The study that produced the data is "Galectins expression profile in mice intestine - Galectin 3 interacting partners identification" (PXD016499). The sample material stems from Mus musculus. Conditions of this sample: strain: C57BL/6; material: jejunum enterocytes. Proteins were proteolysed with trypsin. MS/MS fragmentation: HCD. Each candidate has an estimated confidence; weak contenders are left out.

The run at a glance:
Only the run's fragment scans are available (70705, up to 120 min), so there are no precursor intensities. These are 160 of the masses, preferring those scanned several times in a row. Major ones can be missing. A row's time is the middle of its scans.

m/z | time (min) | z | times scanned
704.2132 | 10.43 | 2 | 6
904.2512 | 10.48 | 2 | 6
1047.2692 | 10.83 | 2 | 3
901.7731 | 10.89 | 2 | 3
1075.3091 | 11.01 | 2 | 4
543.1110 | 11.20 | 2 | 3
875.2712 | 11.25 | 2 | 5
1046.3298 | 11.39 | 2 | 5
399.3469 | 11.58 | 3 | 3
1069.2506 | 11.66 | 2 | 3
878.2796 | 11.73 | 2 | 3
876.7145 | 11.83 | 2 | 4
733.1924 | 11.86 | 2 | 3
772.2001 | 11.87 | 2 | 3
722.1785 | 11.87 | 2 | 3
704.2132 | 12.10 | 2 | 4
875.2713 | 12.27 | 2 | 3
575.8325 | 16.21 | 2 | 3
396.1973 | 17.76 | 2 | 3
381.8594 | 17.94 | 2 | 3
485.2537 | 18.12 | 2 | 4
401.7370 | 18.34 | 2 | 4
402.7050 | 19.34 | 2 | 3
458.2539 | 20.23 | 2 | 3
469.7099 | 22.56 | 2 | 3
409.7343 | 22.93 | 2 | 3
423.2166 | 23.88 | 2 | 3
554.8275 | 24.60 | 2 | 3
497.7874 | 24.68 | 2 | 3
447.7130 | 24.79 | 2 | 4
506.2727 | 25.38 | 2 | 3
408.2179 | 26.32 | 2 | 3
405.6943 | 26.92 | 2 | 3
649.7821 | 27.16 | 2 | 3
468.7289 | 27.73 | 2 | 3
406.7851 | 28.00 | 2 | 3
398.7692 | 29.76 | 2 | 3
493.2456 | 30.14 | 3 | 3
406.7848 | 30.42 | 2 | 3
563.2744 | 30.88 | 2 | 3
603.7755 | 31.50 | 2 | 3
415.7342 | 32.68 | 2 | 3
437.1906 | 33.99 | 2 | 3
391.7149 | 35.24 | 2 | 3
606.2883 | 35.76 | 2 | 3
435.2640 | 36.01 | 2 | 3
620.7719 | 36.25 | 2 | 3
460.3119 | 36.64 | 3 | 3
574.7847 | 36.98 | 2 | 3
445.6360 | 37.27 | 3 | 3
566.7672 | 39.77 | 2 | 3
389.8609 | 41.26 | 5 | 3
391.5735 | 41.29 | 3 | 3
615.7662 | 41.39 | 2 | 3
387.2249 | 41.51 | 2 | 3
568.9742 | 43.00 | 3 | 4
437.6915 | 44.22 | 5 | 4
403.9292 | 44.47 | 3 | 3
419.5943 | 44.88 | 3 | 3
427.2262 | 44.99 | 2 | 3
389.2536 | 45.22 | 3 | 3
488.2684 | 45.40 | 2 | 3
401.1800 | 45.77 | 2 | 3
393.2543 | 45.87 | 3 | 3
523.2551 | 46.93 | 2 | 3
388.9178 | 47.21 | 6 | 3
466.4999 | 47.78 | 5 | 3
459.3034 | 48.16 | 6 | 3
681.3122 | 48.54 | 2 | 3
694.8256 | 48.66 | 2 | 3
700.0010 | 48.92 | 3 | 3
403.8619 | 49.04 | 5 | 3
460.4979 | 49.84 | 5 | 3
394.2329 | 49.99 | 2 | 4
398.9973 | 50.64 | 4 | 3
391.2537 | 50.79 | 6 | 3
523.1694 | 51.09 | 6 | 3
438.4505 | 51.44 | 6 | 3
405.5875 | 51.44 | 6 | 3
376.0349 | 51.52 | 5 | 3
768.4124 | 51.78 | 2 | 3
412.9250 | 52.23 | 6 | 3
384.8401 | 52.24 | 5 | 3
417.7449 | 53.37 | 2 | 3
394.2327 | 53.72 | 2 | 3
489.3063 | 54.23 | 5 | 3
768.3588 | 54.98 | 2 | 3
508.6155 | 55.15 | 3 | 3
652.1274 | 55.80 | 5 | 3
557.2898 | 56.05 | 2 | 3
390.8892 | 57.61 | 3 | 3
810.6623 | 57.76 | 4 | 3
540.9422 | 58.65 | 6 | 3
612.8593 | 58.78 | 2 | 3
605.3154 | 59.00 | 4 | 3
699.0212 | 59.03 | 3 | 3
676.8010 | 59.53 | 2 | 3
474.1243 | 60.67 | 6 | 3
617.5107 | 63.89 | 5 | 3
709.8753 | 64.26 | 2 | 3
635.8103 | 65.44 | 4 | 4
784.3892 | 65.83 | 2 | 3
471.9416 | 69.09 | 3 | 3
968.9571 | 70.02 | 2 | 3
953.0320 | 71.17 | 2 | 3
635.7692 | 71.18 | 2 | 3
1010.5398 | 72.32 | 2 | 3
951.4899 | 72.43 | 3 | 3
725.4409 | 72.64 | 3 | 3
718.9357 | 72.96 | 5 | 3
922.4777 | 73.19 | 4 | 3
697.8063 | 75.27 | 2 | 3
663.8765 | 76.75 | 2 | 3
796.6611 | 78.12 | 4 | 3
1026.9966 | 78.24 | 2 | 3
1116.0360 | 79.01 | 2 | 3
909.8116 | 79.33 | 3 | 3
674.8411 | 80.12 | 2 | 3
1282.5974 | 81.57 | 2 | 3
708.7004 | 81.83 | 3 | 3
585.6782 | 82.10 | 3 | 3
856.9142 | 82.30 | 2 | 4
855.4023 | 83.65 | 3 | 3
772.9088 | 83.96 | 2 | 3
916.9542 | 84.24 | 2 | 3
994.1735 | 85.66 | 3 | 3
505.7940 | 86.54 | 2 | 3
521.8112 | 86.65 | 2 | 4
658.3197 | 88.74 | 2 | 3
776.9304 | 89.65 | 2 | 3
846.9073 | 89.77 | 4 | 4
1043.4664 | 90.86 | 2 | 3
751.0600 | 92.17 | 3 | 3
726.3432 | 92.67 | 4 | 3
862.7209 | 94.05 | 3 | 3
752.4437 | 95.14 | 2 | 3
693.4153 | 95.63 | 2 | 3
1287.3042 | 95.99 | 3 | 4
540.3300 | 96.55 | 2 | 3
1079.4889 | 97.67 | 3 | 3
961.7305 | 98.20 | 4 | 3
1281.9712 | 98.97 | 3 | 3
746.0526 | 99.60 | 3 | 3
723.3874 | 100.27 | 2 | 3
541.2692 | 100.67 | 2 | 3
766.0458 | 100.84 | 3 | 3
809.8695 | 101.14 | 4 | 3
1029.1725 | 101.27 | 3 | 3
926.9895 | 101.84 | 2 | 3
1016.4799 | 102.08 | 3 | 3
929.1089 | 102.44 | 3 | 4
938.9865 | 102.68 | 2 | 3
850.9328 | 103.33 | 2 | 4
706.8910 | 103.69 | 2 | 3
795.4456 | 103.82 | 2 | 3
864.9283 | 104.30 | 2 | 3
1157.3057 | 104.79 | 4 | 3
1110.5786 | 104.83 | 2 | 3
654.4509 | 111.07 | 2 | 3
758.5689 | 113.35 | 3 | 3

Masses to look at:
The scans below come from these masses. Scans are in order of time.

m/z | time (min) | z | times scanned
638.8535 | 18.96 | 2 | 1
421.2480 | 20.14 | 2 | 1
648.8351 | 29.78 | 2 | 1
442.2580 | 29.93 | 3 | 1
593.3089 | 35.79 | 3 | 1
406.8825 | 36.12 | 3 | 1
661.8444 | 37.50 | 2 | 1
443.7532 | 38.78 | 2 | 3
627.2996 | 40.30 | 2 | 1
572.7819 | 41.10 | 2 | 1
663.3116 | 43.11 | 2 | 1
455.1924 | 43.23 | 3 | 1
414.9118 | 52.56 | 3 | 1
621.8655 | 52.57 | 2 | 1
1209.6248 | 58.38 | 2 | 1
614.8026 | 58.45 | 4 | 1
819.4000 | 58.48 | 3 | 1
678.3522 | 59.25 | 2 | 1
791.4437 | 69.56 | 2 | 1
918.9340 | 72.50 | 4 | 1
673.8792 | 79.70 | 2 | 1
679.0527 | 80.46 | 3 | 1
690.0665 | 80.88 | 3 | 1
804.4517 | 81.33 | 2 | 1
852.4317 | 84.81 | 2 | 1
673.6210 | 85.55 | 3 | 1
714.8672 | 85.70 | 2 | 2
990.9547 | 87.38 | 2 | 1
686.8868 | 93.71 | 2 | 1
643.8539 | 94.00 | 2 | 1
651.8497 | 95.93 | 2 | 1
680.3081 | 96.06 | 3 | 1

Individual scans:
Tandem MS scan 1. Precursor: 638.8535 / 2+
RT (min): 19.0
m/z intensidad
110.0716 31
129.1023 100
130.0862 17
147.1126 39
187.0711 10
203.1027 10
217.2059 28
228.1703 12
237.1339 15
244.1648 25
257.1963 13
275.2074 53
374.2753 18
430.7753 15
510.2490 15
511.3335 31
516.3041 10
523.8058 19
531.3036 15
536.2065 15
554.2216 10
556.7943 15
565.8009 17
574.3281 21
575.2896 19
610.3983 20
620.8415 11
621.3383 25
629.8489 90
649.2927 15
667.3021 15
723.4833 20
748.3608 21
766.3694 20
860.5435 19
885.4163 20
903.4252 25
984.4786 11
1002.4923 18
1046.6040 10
Rank 1: ETGEHLVHVKK
ID confidence: 99%
Annotated peaks: 147.11 [y1 +K]; 275.21 [y2 +K]; 374.28 [y3 +V]; 511.33 [y4 +H]; 610.40 [y5 +V]; 723.48 [y6 +L]; 860.54 [y7 +H]; 430.78 [y7^2]; 1046.60 [y9 +GE]; 523.81 [y9^2]; 574.33 [y10^2 +T]; 554.22 [b5]; 667.30 [b6 +L]; 766.37 [b7 +V]; 903.43 [b8 +H]; 1002.49 [b9 +V]; 565.80 [b10^2 +K]; 129.10 [y1-H2O]; 130.09 [y1-NH3]; 257.20 [y2-H2O]; 536.21 [b5-H2O]; 649.29 [b6-H2O]; 748.36 [b7-H2O]; 885.42 [b8-H2O]; 984.48 [b9-H2O]; 556.79 [b10-H2O^2]; 203.10 [a2]; 629.85 [p-H2O^2]; 187.07 [int GE]; 228.17 [int VK]; 237.13 [int VH]; 110.07 [Imm-H]

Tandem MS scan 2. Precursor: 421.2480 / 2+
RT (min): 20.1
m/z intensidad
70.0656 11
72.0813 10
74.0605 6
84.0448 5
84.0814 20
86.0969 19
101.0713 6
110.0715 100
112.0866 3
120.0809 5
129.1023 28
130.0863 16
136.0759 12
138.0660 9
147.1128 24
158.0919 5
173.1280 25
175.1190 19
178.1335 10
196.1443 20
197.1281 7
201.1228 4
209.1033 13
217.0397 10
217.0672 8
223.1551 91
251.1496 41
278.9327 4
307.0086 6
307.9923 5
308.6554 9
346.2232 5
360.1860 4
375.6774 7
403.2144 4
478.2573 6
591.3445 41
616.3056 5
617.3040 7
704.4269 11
Rank 1: HIITTTR
ID confidence: 80%
Annotated peaks: 175.12 [y1 +R]; 478.26 [y4 +TTT]; 591.34 [y5 +I]; 704.43 [y6 +I]; 251.15 [b2 +HI]; 158.09 [y1-NH3]; 360.19 [y3-NH3]; 346.22 [b3-H2O]; 223.16 [a2]; 74.06 [Imm-T]; 86.10 [Imm-L/I]; 110.07 [Imm-H]; 112.09 [Imm-R-NH3]

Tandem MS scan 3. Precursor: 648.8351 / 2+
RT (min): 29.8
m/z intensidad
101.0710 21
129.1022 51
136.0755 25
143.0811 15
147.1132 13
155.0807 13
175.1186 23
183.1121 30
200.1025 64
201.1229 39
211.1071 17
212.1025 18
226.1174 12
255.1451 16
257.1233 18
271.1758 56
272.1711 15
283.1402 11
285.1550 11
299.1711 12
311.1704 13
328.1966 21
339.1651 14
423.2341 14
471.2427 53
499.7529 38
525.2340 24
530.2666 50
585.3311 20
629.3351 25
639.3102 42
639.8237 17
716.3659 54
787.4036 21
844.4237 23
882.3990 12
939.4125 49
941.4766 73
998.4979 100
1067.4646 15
Rank 1: AAGVGPGASVGSNPR
ID confidence: 99%
Annotated peaks: 175.12 [y1 +R]; 272.17 [y2 +P]; 530.27 [y5 +GSN]; 629.34 [y6 +V]; 716.37 [y7 +S]; 787.40 [y8 +A]; 844.42 [y9 +G]; 941.48 [y10 +P]; 471.24 [y10^2]; 998.50 [y11 +G]; 499.75 [y11^2]; 143.08 [b2 +AA]; 200.10 [b3 +G]; 299.17 [b4 +V]; 255.15 [y2-NH3]; 271.18 [a4]; 639.82 [p-H2O^2]; 155.08 [int GP]; 212.10 [int NP]; 226.12 [int PGA]; 283.14 [int GPGA]; 285.16 [int AGVG]; 311.17 [int GVGP]

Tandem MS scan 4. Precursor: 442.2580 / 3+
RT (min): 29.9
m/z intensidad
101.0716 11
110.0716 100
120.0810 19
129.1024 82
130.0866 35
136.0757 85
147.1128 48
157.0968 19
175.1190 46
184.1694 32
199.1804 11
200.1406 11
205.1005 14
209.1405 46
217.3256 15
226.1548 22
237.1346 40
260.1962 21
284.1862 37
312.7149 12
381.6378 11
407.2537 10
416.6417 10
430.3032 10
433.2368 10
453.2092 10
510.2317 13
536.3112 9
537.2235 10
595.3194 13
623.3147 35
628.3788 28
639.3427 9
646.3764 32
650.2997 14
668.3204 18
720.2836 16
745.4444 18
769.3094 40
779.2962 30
Rank 1: [+26.0157]-NILDSKPAANKK
ID confidence: 35%
Annotated peaks: 147.11 [y1 +K]; 628.38 [y6]; 536.31 [y10^2]; 433.24 [b8^2]; 129.10 [y1-H2O]; 130.09 [y1-NH3]; 226.15 [a2]

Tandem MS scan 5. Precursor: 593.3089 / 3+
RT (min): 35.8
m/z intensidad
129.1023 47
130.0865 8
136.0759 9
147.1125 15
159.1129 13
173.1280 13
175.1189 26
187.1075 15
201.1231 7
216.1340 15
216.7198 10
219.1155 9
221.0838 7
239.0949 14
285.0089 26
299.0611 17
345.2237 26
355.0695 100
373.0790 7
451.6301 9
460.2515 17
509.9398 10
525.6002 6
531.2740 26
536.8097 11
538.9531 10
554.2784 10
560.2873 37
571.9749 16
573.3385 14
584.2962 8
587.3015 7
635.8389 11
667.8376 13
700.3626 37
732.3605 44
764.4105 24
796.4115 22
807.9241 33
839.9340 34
Rank 1: VSKEM[+15.9949]DRETLIDVAR
ID confidence: 99%
Annotated peaks: 175.12 [y1 +R]; 345.22 [y3 +VA]; 460.25 [y4 +D]; 573.34 [y5 +I]; 536.81 [y9^2]; 667.84 [y11^2 +M[+15.9949]D]; 732.36 [y12^2 +E]; 796.41 [y13^2 +K]; 531.27 [y13^3]; 839.93 [y14^2 +S]; 560.29 [y14^3]; 187.11 [b2 +VS]; 635.84 [y11-CH4SO^2]; 700.36 [y12-CH4SO^2]; 764.41 [y13-CH4SO^2]; 807.92 [y14-CH4SO^2]; 159.11 [a2]; 571.97 [p-CH4SO^3]; 587.30 [p-H2O^3]

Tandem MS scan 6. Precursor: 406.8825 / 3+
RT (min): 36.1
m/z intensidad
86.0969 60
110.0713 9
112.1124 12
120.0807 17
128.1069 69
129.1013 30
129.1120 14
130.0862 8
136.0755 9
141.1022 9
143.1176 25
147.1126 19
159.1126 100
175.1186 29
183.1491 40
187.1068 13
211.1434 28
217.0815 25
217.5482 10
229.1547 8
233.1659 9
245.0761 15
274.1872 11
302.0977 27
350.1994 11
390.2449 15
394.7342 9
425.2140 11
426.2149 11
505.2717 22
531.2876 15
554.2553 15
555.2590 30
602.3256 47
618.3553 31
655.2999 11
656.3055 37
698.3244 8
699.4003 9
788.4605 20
Rank 1: SVDEGLLDSKR
ID confidence: 99%
Annotated peaks: 175.12 [y1 +R]; 390.24 [y3 +SK]; 505.27 [y4 +D]; 618.36 [y5 +L]; 788.46 [y7 +GL]; 394.73 [y7^2]; 187.11 [b2 +SV]; 159.11 [a2]; 302.10 [int DEG]; 86.10 [Imm-L/I]; 129.11 [Imm-R]

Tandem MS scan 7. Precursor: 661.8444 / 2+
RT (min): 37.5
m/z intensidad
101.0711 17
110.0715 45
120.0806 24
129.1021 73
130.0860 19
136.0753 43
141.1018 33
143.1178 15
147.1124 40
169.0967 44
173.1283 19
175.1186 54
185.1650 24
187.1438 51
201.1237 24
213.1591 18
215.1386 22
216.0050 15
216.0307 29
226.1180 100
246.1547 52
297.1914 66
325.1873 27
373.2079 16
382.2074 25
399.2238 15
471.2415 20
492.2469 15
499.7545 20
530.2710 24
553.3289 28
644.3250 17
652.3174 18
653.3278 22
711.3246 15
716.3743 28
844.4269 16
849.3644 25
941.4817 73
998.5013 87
Against scan 3, the neutral mass is about 26.02 Da heavier. Shared peaks include scan 3's y1, y5, y7, y9, y10, y10^2, y11 and y11^2. Shifted by that mass: that scan's b2 to 169.10, b3 to 226.12, b4 to 325.19.
Rank 1: [+26.0157]-AAGVGPGASVGSNPR
ID confidence: 85%
Annotated peaks: 175.12 [y1 +R]; 530.27 [y5]; 716.37 [y7 +SV]; 844.43 [y9 +GA]; 941.48 [y10 +P]; 471.24 [y10^2]; 998.50 [y11 +G]; 499.75 [y11^2]; 169.10 [b2 +[+26.0157]-AA]; 226.12 [b3 +G]; 325.19 [b4 +V]; 382.21 [b5 +G]; 141.10 [a2]; 297.19 [a4]; 653.33 [p-NH3^2]

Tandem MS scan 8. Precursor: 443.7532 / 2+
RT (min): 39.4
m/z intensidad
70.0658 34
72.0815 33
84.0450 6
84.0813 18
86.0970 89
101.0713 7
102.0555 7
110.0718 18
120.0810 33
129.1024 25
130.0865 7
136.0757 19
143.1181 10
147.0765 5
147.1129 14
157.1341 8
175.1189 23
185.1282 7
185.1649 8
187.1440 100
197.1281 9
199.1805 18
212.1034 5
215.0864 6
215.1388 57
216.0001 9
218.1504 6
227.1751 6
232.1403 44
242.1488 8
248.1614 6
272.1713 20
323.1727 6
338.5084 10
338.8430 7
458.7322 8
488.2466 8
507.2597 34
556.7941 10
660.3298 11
Rank 1: IIEGGAAQK
ID confidence: 55%
Annotated peaks: 147.11 [y1 +K]; 660.33 [y7]; 227.18 [b2 +II]; 129.10 [y1-H2O]; 130.09 [y1-NH3]; 199.18 [a2]; 84.05 [Imm-E-H2O]; 84.08 [Imm-K-NH3]; 86.10 [Imm-L/I]; 101.07 [Imm-Q]; 102.06 [Imm-E]

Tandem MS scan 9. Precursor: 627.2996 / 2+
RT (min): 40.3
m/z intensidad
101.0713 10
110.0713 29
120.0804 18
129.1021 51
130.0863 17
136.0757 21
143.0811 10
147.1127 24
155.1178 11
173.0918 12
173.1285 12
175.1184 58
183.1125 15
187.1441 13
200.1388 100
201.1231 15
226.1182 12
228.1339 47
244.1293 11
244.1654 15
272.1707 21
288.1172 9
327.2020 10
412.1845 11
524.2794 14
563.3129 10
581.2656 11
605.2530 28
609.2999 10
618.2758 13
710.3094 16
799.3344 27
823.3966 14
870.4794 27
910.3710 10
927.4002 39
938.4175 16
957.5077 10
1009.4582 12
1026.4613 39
Rank 1: NIVQC[+57.0215]DSYVR
ID confidence: 99%
Annotated peaks: 175.12 [y1 +R]; 524.28 [y4 +SYV]; 799.33 [y6 +C[+57.0215]D]; 927.40 [y7 +Q]; 1026.46 [y8 +V]; 228.13 [b2 +NI]; 327.20 [b3 +V]; 910.37 [y7-NH3]; 200.14 [a2]; 101.07 [Imm-Q]; 136.08 [Imm-Y]
Looks chimeric with: AATADLEQYDR, 2+, precursor 626.79. Ions: 143.08 [b2]; 244.13 [b3]; 581.27 [y4]; 710.31 [y5]; 823.40 [y6]; 938.42 [y7]; 1009.46 [y8]

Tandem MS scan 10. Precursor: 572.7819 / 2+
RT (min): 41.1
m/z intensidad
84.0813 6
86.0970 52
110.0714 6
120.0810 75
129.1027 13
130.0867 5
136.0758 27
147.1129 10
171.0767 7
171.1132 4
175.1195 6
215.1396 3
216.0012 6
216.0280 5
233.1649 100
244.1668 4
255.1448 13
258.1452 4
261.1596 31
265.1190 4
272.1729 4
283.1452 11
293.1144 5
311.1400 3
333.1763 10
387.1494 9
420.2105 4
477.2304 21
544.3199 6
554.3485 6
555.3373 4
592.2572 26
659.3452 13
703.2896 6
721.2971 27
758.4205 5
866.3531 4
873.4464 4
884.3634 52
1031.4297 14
Rank 1: [+26.0157]-SGTDVDAANLR
ID confidence: 65%
Annotated peaks: 175.12 [y1 +R]; 544.32 [y5]; 659.35 [y6 +D]; 758.42 [y7 +V]; 873.45 [y8 +D]; 171.08 [b2 +[+26.0157]-SG]; 387.15 [b4 +TD]; 86.10 [Imm-L/I]

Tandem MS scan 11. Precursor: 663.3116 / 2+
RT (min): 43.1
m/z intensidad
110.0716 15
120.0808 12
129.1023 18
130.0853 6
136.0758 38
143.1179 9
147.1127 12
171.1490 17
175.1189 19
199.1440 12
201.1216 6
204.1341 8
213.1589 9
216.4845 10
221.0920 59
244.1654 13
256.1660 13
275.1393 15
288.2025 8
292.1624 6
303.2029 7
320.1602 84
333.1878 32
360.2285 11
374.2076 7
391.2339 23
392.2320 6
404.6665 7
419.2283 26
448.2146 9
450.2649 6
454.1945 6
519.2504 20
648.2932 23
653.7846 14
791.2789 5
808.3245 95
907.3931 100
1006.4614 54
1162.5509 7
Rank 1: YGVVVC[+57.0215]EADTGR
ID confidence: 99%
Annotated peaks: 175.12 [y1 +R]; 333.19 [y3 +TG]; 448.21 [y4 +D]; 519.25 [y5 +A]; 648.29 [y6 +E]; 808.32 [y7 +C[+57.0215]]; 404.67 [y7^2]; 907.39 [y8 +V]; 1006.46 [y9 +V]; 1162.55 [y11 +GV]; 221.09 [b2 +YG]; 320.16 [b3 +V]; 419.23 [b4 +V]; 292.16 [a3]; 391.23 [a4]; 171.15 [int VV-CO]; 199.14 [int VV]; 256.17 [int GVV]; 136.08 [Imm-Y]

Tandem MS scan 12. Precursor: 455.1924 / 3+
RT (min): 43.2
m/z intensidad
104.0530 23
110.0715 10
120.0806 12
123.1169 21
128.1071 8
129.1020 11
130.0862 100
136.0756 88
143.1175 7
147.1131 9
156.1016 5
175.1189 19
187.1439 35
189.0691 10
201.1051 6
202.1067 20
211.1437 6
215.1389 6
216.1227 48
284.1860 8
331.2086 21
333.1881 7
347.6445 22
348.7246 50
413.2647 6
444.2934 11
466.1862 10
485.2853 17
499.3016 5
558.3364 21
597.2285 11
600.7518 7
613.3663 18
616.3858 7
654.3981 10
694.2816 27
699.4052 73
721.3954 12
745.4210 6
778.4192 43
Rank 1: unassigned

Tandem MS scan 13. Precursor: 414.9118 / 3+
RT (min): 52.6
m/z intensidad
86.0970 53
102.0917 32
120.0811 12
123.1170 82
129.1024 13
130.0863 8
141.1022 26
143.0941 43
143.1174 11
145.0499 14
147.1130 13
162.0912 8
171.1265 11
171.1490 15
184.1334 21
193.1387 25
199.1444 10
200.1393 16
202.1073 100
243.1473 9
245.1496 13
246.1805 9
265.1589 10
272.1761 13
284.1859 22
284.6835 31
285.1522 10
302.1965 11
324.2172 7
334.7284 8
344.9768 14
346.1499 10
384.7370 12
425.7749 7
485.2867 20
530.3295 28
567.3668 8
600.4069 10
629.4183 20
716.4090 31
Rank 1: LGLGTAYIHGIK
ID confidence: 60%
Annotated peaks: 147.11 [y1 +K]; 567.37 [y5]; 284.19 [y5^2]; 129.10 [y1-H2O]; 130.09 [y1-NH3]; 143.12 [a2]; 86.10 [Imm-L/I]

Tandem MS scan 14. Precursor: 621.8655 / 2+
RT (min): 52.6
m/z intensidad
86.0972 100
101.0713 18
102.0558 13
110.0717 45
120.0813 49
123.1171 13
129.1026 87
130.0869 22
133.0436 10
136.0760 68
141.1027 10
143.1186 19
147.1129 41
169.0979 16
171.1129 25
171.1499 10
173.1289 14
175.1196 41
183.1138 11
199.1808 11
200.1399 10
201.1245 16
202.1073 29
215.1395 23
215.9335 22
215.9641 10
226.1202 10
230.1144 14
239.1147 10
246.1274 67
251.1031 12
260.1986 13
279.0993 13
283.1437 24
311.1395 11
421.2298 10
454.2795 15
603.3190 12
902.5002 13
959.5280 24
Rank 1: LGLGTAYIHGIK
ID confidence: 99%
Annotated peaks: 147.11 [y1 +K]; 260.20 [y2 +I]; 454.28 [y4 +HG]; 902.50 [y8]; 959.53 [y9 +G]; 171.11 [b2 +LG]; 129.10 [y1-H2O]; 130.09 [y1-NH3]; 143.12 [a2]; 230.11 [int GTA]; 86.10 [Imm-L/I]; 110.07 [Imm-H]; 136.08 [Imm-Y]

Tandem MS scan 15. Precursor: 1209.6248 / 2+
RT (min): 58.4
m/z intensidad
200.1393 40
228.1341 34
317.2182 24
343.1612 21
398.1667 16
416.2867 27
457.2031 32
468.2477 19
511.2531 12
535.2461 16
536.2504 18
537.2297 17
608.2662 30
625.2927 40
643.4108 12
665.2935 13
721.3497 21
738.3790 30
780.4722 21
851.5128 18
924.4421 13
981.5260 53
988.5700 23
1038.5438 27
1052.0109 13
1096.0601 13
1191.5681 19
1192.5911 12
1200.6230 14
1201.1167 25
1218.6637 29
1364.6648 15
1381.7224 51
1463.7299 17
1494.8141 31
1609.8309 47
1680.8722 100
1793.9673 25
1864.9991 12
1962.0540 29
Rank 1: NIDNPAIADIYTEHAHQVVVAK
ID confidence: 99%
Annotated peaks: 317.22 [y3 +VAK]; 416.29 [y4 +V]; 643.41 [y6 +QV]; 780.47 [y7 +H]; 851.51 [y8 +A]; 988.57 [y9 +H]; 1218.66 [y11 +TE]; 1381.72 [y12 +Y]; 1494.81 [y13 +I]; 1609.83 [y14 +D]; 1680.87 [y15 +A]; 1793.97 [y16 +I]; 1865.00 [y17 +A]; 1962.05 [y18 +P]; 981.53 [y18^2]; 1038.54 [y19^2 +N]; 1096.06 [y20^2 +D]; 228.13 [b2 +NI]; 343.16 [b3 +D]; 457.20 [b4 +N]; 625.29 [b6 +PA]; 738.38 [b7 +I]; 924.44 [b9 +AD]; 536.25 [b5-H2O]; 537.23 [b5-NH3]; 608.27 [b6-NH3]; 721.35 [b7-NH3]; 200.14 [a2]; 1200.62 [p-H2O^2]; 1201.12 [p-NH3^2]; 398.17 [int DNPA]; 468.25 [int PAIAD]

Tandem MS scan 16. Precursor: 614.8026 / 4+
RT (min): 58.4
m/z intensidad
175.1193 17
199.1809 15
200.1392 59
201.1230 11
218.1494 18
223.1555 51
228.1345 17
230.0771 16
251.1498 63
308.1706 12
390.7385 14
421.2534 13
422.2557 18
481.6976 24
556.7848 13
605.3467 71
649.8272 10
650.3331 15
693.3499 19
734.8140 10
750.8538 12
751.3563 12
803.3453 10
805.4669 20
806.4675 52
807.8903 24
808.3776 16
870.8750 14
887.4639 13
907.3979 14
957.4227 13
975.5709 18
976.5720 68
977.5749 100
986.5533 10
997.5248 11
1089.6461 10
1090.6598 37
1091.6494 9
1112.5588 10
Rank 1: NIDNPAIADIYTEHAHQVVVAK plus a calcium ion in place of two protons (+37.947 Da), site not determined
ID confidence: 40%
Annotated peaks: 218.15 [y2 +AK]; 390.74 [y7^2]; 228.13 [b2 +NI]; 803.35 [b14^2]; 907.40 [b16^2 +AH]; 201.12 [y2-NH3]; 200.14 [a2]

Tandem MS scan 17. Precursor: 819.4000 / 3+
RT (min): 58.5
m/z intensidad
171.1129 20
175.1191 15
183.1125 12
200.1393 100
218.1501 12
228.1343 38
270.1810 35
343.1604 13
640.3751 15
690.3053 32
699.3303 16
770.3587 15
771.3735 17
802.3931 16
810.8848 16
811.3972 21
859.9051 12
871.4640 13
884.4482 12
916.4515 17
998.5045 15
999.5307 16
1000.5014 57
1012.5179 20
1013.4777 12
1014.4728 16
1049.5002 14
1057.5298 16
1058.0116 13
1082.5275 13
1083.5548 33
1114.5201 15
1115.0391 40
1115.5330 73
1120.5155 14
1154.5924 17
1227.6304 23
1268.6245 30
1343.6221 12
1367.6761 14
Rank 1: NIDNPAIADIYTEHAHQVVVAK plus a calcium ion in place of two protons (+37.947 Da), site not determined
ID confidence: 40%
Annotated peaks: 218.15 [y2 +AK]; 859.91 [y15^2]; 916.45 [y16^2 +I]; 1000.50 [y18^2 +PA]; 1057.53 [y19^2 +N]; 1115.04 [y20^2 +D]; 228.13 [b2 +NI]; 343.16 [b3 +D]; 200.14 [a2]; 270.18 [int VVA]; 1115.53 [y20^2 M+1]

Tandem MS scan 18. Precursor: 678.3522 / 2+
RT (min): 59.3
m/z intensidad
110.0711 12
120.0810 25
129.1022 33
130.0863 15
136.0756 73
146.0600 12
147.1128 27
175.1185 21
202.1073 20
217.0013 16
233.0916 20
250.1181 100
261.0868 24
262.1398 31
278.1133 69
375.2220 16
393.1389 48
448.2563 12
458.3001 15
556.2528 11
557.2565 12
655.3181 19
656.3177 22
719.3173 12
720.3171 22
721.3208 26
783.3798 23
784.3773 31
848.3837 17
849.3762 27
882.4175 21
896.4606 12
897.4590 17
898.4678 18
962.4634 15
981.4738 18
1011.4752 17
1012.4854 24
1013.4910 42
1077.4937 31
Rank 1: [+42.0106]-GSFKYAWVLDK
ID confidence: 25%
Annotated peaks: 147.11 [y1 +K]; 262.14 [y2 +D]; 375.22 [y3 +L]; 882.42 [b7]; 981.47 [b8 +V]; 129.10 [y1-H2O]; 130.09 [y1-NH3]; 120.08 [Imm-F]; 136.08 [Imm-Y]

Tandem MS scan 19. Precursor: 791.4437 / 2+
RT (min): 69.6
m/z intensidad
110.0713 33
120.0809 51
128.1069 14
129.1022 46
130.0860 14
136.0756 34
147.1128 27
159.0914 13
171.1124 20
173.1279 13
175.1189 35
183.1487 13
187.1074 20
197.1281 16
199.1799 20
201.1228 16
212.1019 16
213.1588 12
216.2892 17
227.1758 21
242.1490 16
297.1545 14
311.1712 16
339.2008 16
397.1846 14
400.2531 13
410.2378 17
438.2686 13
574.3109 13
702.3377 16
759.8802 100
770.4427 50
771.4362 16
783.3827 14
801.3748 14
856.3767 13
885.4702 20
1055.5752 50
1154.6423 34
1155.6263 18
Rank 1: LGASVVGIDPVAENIK
ID confidence: 99%
Annotated peaks: 147.11 [y1 +K]; 574.31 [y5]; 770.44 [y7 +PV]; 885.47 [y8 +D]; 1055.58 [y10 +GI]; 1154.64 [y11 +V]; 171.11 [b2 +LG]; 242.15 [b3 +A]; 129.10 [y1-H2O]; 130.09 [y1-NH3]; 311.17 [b4-H2O]; 410.24 [b5-H2O]

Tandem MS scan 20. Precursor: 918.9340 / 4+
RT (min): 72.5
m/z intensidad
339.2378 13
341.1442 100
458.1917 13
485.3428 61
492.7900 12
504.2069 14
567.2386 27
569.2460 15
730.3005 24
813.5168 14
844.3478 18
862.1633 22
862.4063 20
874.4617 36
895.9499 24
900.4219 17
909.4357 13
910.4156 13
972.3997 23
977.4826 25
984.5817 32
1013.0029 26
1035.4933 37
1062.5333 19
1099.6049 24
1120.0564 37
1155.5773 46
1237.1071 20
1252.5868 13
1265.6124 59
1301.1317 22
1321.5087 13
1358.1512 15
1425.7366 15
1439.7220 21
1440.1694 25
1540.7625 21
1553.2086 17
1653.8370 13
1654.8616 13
Rank 1: VEPENPEYNAGYADVAYHLDYYDGNSLQPLKK
ID confidence: 99%
Annotated peaks: 485.34 [y4]; 813.52 [y7 +SLQ]; 984.58 [y9 +GN]; 492.79 [y9^2]; 1099.60 [y10 +D]; 1425.74 [y12 +YY]; 1540.76 [y13 +D]; 1653.84 [y14 +L]; 895.95 [y15^2 +H]; 977.48 [y16^2 +Y]; 1013.00 [y17^2 +A]; 1062.53 [y18^2 +V]; 1120.06 [y19^2 +D]; 1155.58 [y20^2 +A]; 1237.11 [y21^2 +Y]; 1265.61 [y22^2 +G]; 1301.13 [y23^2 +A]; 1358.15 [y24^2 +N]; 1035.49 [y27^3 +PEY]; 569.25 [b5]; 339.24 [int PLK]; 341.14 [int PEN]; 504.21 [int NPEY]; 567.24 [int PENPE]; 730.30 [int PENPEY]

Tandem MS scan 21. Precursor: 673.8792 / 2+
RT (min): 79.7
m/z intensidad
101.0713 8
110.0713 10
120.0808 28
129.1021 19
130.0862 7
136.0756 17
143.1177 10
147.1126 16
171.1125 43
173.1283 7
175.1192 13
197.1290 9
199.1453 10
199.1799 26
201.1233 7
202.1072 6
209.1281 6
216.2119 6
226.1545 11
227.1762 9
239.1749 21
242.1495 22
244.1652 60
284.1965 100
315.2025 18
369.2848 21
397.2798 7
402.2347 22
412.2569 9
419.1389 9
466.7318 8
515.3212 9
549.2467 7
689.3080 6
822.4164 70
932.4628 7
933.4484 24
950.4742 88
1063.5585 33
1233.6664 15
Rank 1: IGLIQFC[+57.0215]LSAPK
ID confidence: 99%
Annotated peaks: 147.11 [y1 +K]; 244.17 [y2 +P]; 315.20 [y3 +A]; 402.23 [y4 +S]; 515.32 [y5 +L]; 822.42 [y7 +FC[+57.0215]]; 950.47 [y8 +Q]; 1063.56 [y9 +I]; 1233.67 [y11 +GL]; 171.11 [b2 +IG]; 284.20 [b3 +L]; 397.28 [b4 +I]; 129.10 [y1-H2O]; 130.09 [y1-NH3]; 226.15 [y2-H2O]; 932.46 [y8-H2O]; 933.45 [y8-NH3]; 466.73 [y8-H2O^2]; 143.12 [a2]; 369.28 [a4]; 173.13 [int LS-CO]; 199.18 [int LI-CO]; 201.12 [int LS]; 227.18 [int LI]; 242.15 [int IQ]; 412.26 [int GLIQ]; 549.25 [int IQFC[+57.0215]]; 101.07 [Imm-Q]; 120.08 [Imm-F]

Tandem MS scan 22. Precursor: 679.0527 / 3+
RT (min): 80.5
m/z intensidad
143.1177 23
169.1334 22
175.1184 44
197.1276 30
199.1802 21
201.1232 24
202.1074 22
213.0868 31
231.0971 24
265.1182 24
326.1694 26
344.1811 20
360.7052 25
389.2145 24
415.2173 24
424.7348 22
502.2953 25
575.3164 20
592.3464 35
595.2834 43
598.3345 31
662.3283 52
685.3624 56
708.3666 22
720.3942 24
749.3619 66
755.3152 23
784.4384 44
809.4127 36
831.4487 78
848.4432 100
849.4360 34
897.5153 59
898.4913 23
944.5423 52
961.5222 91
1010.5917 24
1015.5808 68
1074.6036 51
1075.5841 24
Rank 1: QLGPPVQQIILVSPM[+15.9949]GVSR
ID confidence: 99%
Annotated peaks: 175.12 [y1 +R]; 662.33 [y6]; 749.36 [y7 +S]; 848.44 [y8 +V]; 961.52 [y9 +L]; 1074.60 [y10 +I]; 897.52 [y17^2]; 592.35 [b6]; 720.39 [b7 +Q]; 598.33 [y6-CH4SO]; 685.36 [y7-CH4SO]; 575.32 [b6-NH3]; 831.45 [b8-NH3]; 169.13 [int PV-CO]; 197.13 [int PV]

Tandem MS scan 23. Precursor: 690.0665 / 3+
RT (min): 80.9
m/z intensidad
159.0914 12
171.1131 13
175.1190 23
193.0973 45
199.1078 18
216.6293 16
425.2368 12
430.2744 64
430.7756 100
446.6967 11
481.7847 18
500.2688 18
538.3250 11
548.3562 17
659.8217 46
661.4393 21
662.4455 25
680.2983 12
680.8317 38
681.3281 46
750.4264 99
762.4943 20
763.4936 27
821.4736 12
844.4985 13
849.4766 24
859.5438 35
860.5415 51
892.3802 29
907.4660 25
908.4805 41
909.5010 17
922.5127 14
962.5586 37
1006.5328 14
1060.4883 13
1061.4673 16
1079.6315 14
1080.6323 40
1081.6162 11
Rank 1: RPPALGWALLATAPGPGLGPR
ID confidence: 90%
Annotated peaks: 175.12 [y1 +R]; 750.43 [y8]; 922.51 [y10 +TA]; 849.48 [b8]; 425.24 [b8^2]; 962.56 [b9 +L]; 481.78 [b9^2]; 538.33 [b10^2 +L]; 821.47 [a8]; 159.09 [Imm-W]

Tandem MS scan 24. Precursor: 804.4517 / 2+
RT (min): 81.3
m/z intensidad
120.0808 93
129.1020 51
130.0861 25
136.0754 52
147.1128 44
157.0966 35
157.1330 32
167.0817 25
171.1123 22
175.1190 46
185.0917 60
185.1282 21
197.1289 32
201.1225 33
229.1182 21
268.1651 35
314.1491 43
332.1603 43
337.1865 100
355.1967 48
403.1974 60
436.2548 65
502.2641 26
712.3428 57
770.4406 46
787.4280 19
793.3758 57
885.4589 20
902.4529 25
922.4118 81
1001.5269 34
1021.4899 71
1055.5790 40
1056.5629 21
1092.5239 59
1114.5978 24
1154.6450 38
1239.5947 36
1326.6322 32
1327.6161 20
Compared with scan 19, the neutral mass is about 26.02 Da heavier. Recurring here: that scan's y1, y7, y8, y10 and y11. Shifted by that mass: scan 19's b2 to 197.13, b3 to 268.17.
Rank 1: [+26.0157]-LGASVVGIDPVAENIK
ID confidence: 85%
Annotated peaks: 147.11 [y1 +K]; 770.44 [y7]; 885.46 [y8 +D]; 1055.58 [y10 +GI]; 1154.65 [y11 +V]; 197.13 [b2 +[+26.0157]-LG]; 268.17 [b3 +A]; 355.20 [b4 +S]; 129.10 [y1-H2O]; 130.09 [y1-NH3]; 337.19 [b4-H2O]; 436.25 [b5-H2O]

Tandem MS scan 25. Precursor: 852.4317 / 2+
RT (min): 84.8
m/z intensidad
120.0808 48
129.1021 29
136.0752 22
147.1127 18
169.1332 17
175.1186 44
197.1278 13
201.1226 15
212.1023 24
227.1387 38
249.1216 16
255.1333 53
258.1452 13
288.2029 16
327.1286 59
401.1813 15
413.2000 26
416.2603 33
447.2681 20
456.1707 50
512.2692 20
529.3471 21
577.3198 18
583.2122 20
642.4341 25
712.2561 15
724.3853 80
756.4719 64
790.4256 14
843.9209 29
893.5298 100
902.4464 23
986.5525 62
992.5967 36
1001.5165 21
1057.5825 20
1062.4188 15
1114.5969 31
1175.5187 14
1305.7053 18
Rank 1: C[+39.9949]LPNDEVHNLIQLR
ID confidence: 75%
Annotated peaks: 175.12 [y1 +R]; 288.20 [y2 +L]; 416.26 [y3 +Q]; 529.35 [y4 +I]; 642.43 [y5 +L]; 756.47 [y6 +N]; 893.53 [y7 +H]; 447.27 [y7^2]; 992.60 [y8 +V]; 724.39 [y12^2]; 583.21 [b5]; 712.26 [b6 +E]; 1062.42 [b9 +VHN]; 1175.52 [b10 +L]; 843.92 [p-NH3^2]; 212.10 [int PN]; 327.13 [int PND]; 456.17 [int PNDE]

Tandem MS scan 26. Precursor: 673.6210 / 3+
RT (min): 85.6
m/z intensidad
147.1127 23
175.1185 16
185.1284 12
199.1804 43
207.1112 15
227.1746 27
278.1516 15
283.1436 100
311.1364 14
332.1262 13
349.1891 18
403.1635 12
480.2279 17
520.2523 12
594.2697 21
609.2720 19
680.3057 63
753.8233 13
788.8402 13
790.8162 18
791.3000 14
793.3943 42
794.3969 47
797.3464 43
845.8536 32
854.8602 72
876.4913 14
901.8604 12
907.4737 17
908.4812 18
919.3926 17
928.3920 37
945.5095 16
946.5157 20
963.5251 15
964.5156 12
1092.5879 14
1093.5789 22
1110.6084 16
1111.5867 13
Rank 1: YFDSFGDLSSASAIMGNAK with a calcium ion in place of two protons (+37.947 Da) (unlocalised)
ID confidence: 40%
Annotated peaks: 147.11 [y1 +K]; 520.25 [y5]; 753.82 [y15^2]; 797.35 [y16^2 +S]; 854.86 [y17^2 +D]; 928.39 [y18^2 +F]; 311.14 [b2 +YF]; 788.84 [y16-NH3^2]; 845.85 [y17-H2O^2]; 919.39 [y18-H2O^2]; 283.14 [a2]; 185.13 [int AI]

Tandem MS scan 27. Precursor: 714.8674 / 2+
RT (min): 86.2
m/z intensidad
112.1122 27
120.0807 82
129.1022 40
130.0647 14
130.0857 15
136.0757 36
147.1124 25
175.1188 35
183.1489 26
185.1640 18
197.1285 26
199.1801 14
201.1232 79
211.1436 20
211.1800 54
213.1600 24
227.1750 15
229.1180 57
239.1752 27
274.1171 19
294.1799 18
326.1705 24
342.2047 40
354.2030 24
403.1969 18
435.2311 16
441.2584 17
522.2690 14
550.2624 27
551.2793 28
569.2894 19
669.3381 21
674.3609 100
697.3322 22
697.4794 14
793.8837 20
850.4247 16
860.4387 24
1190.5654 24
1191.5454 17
Rank 1: [+26.0157]-VLDNTWPAAPYR
ID confidence: 85%
Annotated peaks: 175.12 [y1 +R]; 435.23 [y3 +PY]; 674.36 [y6 +PAA]; 860.44 [y7 +W]; 1190.57 [y10 +DNT]; 239.18 [b2 +[+26.0157]-VL]; 354.20 [b3 +D]; 569.29 [b5 +NT]; 551.28 [b5-H2O]; 211.18 [a2]; 403.20 [int AAPY]; 136.08 [Imm-Y]

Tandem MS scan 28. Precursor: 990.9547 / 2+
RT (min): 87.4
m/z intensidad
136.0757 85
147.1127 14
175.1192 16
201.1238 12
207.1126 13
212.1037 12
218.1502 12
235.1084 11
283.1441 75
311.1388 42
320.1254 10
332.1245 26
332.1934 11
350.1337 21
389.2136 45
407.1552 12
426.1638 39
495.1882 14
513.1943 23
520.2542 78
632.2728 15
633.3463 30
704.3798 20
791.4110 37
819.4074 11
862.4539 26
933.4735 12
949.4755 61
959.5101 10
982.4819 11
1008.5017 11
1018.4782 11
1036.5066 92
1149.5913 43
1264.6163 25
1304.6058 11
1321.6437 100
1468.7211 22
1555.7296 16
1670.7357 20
Rank 1: YFDSFGDLSSASAIMGNAK
ID confidence: 99%
Annotated peaks: 147.11 [y1 +K]; 218.15 [y2 +A]; 332.19 [y3 +N]; 389.21 [y4 +G]; 520.25 [y5 +M]; 633.35 [y6 +I]; 704.38 [y7 +A]; 791.41 [y8 +S]; 862.45 [y9 +A]; 949.48 [y10 +S]; 1036.51 [y11 +S]; 1149.59 [y12 +L]; 1264.62 [y13 +D]; 1321.64 [y14 +G]; 1468.72 [y15 +F]; 1555.73 [y16 +S]; 311.14 [b2 +YF]; 426.16 [b3 +D]; 513.19 [b4 +S]; 201.12 [y2-NH3]; 1304.61 [y14-NH3]; 495.19 [b4-H2O]; 283.14 [a2]; 207.11 [int SF-CO]; 235.11 [int SF]; 320.13 [int FGD]; 332.12 [int FDS-H2O]; 350.13 [int FDS]; 407.16 [int DSFG]; 136.08 [Imm-Y]

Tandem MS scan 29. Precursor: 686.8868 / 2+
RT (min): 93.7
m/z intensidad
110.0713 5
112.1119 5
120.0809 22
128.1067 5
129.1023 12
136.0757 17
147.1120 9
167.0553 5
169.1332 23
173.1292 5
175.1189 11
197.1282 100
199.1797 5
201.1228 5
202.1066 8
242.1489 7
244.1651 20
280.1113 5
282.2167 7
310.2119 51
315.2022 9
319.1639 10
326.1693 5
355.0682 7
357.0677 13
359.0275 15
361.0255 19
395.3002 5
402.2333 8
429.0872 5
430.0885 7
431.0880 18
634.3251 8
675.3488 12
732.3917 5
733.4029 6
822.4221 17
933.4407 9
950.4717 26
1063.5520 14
Relative to scan 21, this peptide measures about 26.02 Da heavier. Recurring here: that scan's y1, y2, y3, y4, y7, y8 and y9. Moved by the same mass: that scan's b2 to 197.13, b3 to 310.21.
Rank 1: [+26.0157]-IGLIQFC[+57.0215]LSAPK
ID confidence: 85%
Annotated peaks: 147.11 [y1 +K]; 244.17 [y2 +P]; 315.20 [y3 +A]; 402.23 [y4 +S]; 675.35 [y6 +C[+57.0215]L]; 822.42 [y7 +F]; 950.47 [y8 +Q]; 1063.55 [y9 +I]; 197.13 [b2 +[+26.0157]-IG]; 310.21 [b3 +L]; 129.10 [y1-H2O]; 933.44 [y8-NH3]; 112.11 [a1]; 169.13 [a2]; 282.22 [a3]; 173.13 [int LS-CO]; 201.12 [int LS]; 242.15 [int IQ]; 120.08 [Imm-F]

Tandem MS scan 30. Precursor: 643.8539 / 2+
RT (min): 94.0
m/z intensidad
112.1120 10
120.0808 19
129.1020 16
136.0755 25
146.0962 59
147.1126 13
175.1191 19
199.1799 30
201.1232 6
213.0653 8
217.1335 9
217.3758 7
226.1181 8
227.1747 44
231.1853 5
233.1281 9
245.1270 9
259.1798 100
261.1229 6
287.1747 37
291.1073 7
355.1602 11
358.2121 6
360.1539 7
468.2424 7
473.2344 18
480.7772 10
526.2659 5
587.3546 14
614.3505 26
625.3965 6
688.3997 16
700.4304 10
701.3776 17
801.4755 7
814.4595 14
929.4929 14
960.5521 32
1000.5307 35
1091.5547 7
Rank 1: [+26.0157]-IFADLSPQEIK
ID confidence: 85%
Annotated peaks: 147.11 [y1 +K]; 614.35 [y5]; 701.38 [y6 +S]; 814.46 [y7 +L]; 929.49 [y8 +D]; 1000.53 [y9 +A]; 287.17 [b2 +[+26.0157]-IF]; 358.21 [b3 +A]; 473.23 [b4 +D]; 129.10 [y1-H2O]; 112.11 [a1]; 259.18 [a2]; 201.12 [int LS]; 226.12 [int PQ]; 355.16 [int PQE]; 468.24 [int PQEI]; 120.08 [Imm-F]

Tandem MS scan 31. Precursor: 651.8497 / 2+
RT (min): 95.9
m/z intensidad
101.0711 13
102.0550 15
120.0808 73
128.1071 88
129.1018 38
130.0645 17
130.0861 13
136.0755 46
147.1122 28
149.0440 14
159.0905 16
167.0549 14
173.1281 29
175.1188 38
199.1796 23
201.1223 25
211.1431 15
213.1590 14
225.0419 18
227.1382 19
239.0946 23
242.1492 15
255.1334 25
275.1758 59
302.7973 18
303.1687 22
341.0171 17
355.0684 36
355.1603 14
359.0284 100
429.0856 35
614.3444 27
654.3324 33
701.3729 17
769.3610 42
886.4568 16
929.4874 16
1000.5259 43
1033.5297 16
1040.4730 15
Relative to scan 30, the neutral mass is about 15.99 Da heavier. Recurring here: that scan's y1, y5, y6, y8 and y9. Moved by the same mass: scan 30's b2 to 303.17.
Rank 1: [+42.0106]-IFADLSPQEIK
ID confidence: 65%
Annotated peaks: 147.11 [y1 +K]; 614.34 [y5]; 701.37 [y6 +S]; 929.49 [y8 +DL]; 1000.53 [y9 +A]; 303.17 [b2 +[+42.0106]-IF]; 129.10 [y1-H2O]; 130.09 [y1-NH3]; 128.11 [a1]; 275.18 [a2]; 355.16 [int PQE]; 101.07 [Imm-Q]; 102.06 [Imm-E]; 120.08 [Imm-F]

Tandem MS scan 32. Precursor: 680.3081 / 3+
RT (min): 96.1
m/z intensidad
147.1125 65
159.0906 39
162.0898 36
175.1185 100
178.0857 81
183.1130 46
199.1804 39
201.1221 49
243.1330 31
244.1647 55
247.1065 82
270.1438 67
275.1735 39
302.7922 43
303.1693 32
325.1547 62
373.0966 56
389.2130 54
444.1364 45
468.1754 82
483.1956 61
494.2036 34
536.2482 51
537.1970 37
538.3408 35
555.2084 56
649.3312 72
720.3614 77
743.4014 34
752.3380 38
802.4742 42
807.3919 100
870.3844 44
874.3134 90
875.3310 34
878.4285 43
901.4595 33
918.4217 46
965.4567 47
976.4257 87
Rank 1: [+42.0106]-YFDSFGDLSSASAIM[+15.9949]GNAK
ID confidence: 85%
Annotated peaks: 147.11 [y1 +K]; 389.21 [y4 +GNA]; 536.25 [y5 +M[+15.9949]]; 649.33 [y6 +I]; 720.36 [y7 +A]; 807.39 [y8 +S]; 878.43 [y9 +A]; 965.46 [y10 +S]; 468.18 [b3 +[+42.0106]-YFD]; 555.21 [b4 +S]; 874.31 [b7 +FGD]; 201.12 [y2-NH3]; 743.40 [y8-CH4SO]; 537.20 [b4-H2O]; 178.09 [a1]; 325.15 [a2]

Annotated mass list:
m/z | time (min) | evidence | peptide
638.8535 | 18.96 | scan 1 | ETGEHLVHVKK
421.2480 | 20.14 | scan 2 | HIITTTR (uncertain)
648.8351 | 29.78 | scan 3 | AAGVGPGASVGSNPR
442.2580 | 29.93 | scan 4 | [+26.0157]-NILDSKPAANKK (only a guess)
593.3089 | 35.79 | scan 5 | VSKEM[+15.9949]DRETLIDVAR
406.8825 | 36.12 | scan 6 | SVDEGLLDSKR
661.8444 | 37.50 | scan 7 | [+26.0157]-AAGVGPGASVGSNPR
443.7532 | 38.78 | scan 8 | IIEGGAAQK (uncertain)
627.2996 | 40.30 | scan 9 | NIVQC[+57.0215]DSYVR
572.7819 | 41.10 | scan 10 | [+26.0157]-SGTDVDAANLR (uncertain)
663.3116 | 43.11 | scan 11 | YGVVVC[+57.0215]EADTGR
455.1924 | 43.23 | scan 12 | not assigned
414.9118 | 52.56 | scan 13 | LGLGTAYIHGIK (uncertain)
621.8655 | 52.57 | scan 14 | LGLGTAYIHGIK
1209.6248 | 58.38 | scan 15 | NIDNPAIADIYTEHAHQVVVAK
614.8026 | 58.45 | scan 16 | NIDNPAIADIYTEHAHQVVVAK and a calcium ion in place of two protons (+37.947 Da), position not fixed by the fragments (only a guess)
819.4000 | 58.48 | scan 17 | NIDNPAIADIYTEHAHQVVVAK and a calcium ion in place of two protons (+37.947 Da), position not fixed by the fragments (only a guess)
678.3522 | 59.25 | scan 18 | [+42.0106]-GSFKYAWVLDK (only a guess)
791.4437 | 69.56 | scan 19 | LGASVVGIDPVAENIK
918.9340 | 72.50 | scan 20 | VEPENPEYNAGYADVAYHLDYYDGNSLQPLKK
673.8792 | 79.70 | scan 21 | IGLIQFC[+57.0215]LSAPK
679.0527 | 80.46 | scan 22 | QLGPPVQQIILVSPM[+15.9949]GVSR
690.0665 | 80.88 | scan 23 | RPPALGWALLATAPGPGLGPR
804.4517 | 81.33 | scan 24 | [+26.0157]-LGASVVGIDPVAENIK
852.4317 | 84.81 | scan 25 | C[+39.9949]LPNDEVHNLIQLR (uncertain)
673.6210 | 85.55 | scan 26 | YFDSFGDLSSASAIMGNAK and a calcium ion in place of two protons (+37.947 Da), position not fixed by the fragments (only a guess)
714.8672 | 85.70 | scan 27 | [+26.0157]-VLDNTWPAAPYR
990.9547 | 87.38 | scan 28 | YFDSFGDLSSASAIMGNAK
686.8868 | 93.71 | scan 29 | [+26.0157]-IGLIQFC[+57.0215]LSAPK
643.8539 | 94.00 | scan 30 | [+26.0157]-IFADLSPQEIK
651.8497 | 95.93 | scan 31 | [+42.0106]-IFADLSPQEIK (uncertain)
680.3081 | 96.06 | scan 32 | [+42.0106]-YFDSFGDLSSASAIM[+15.9949]GNAK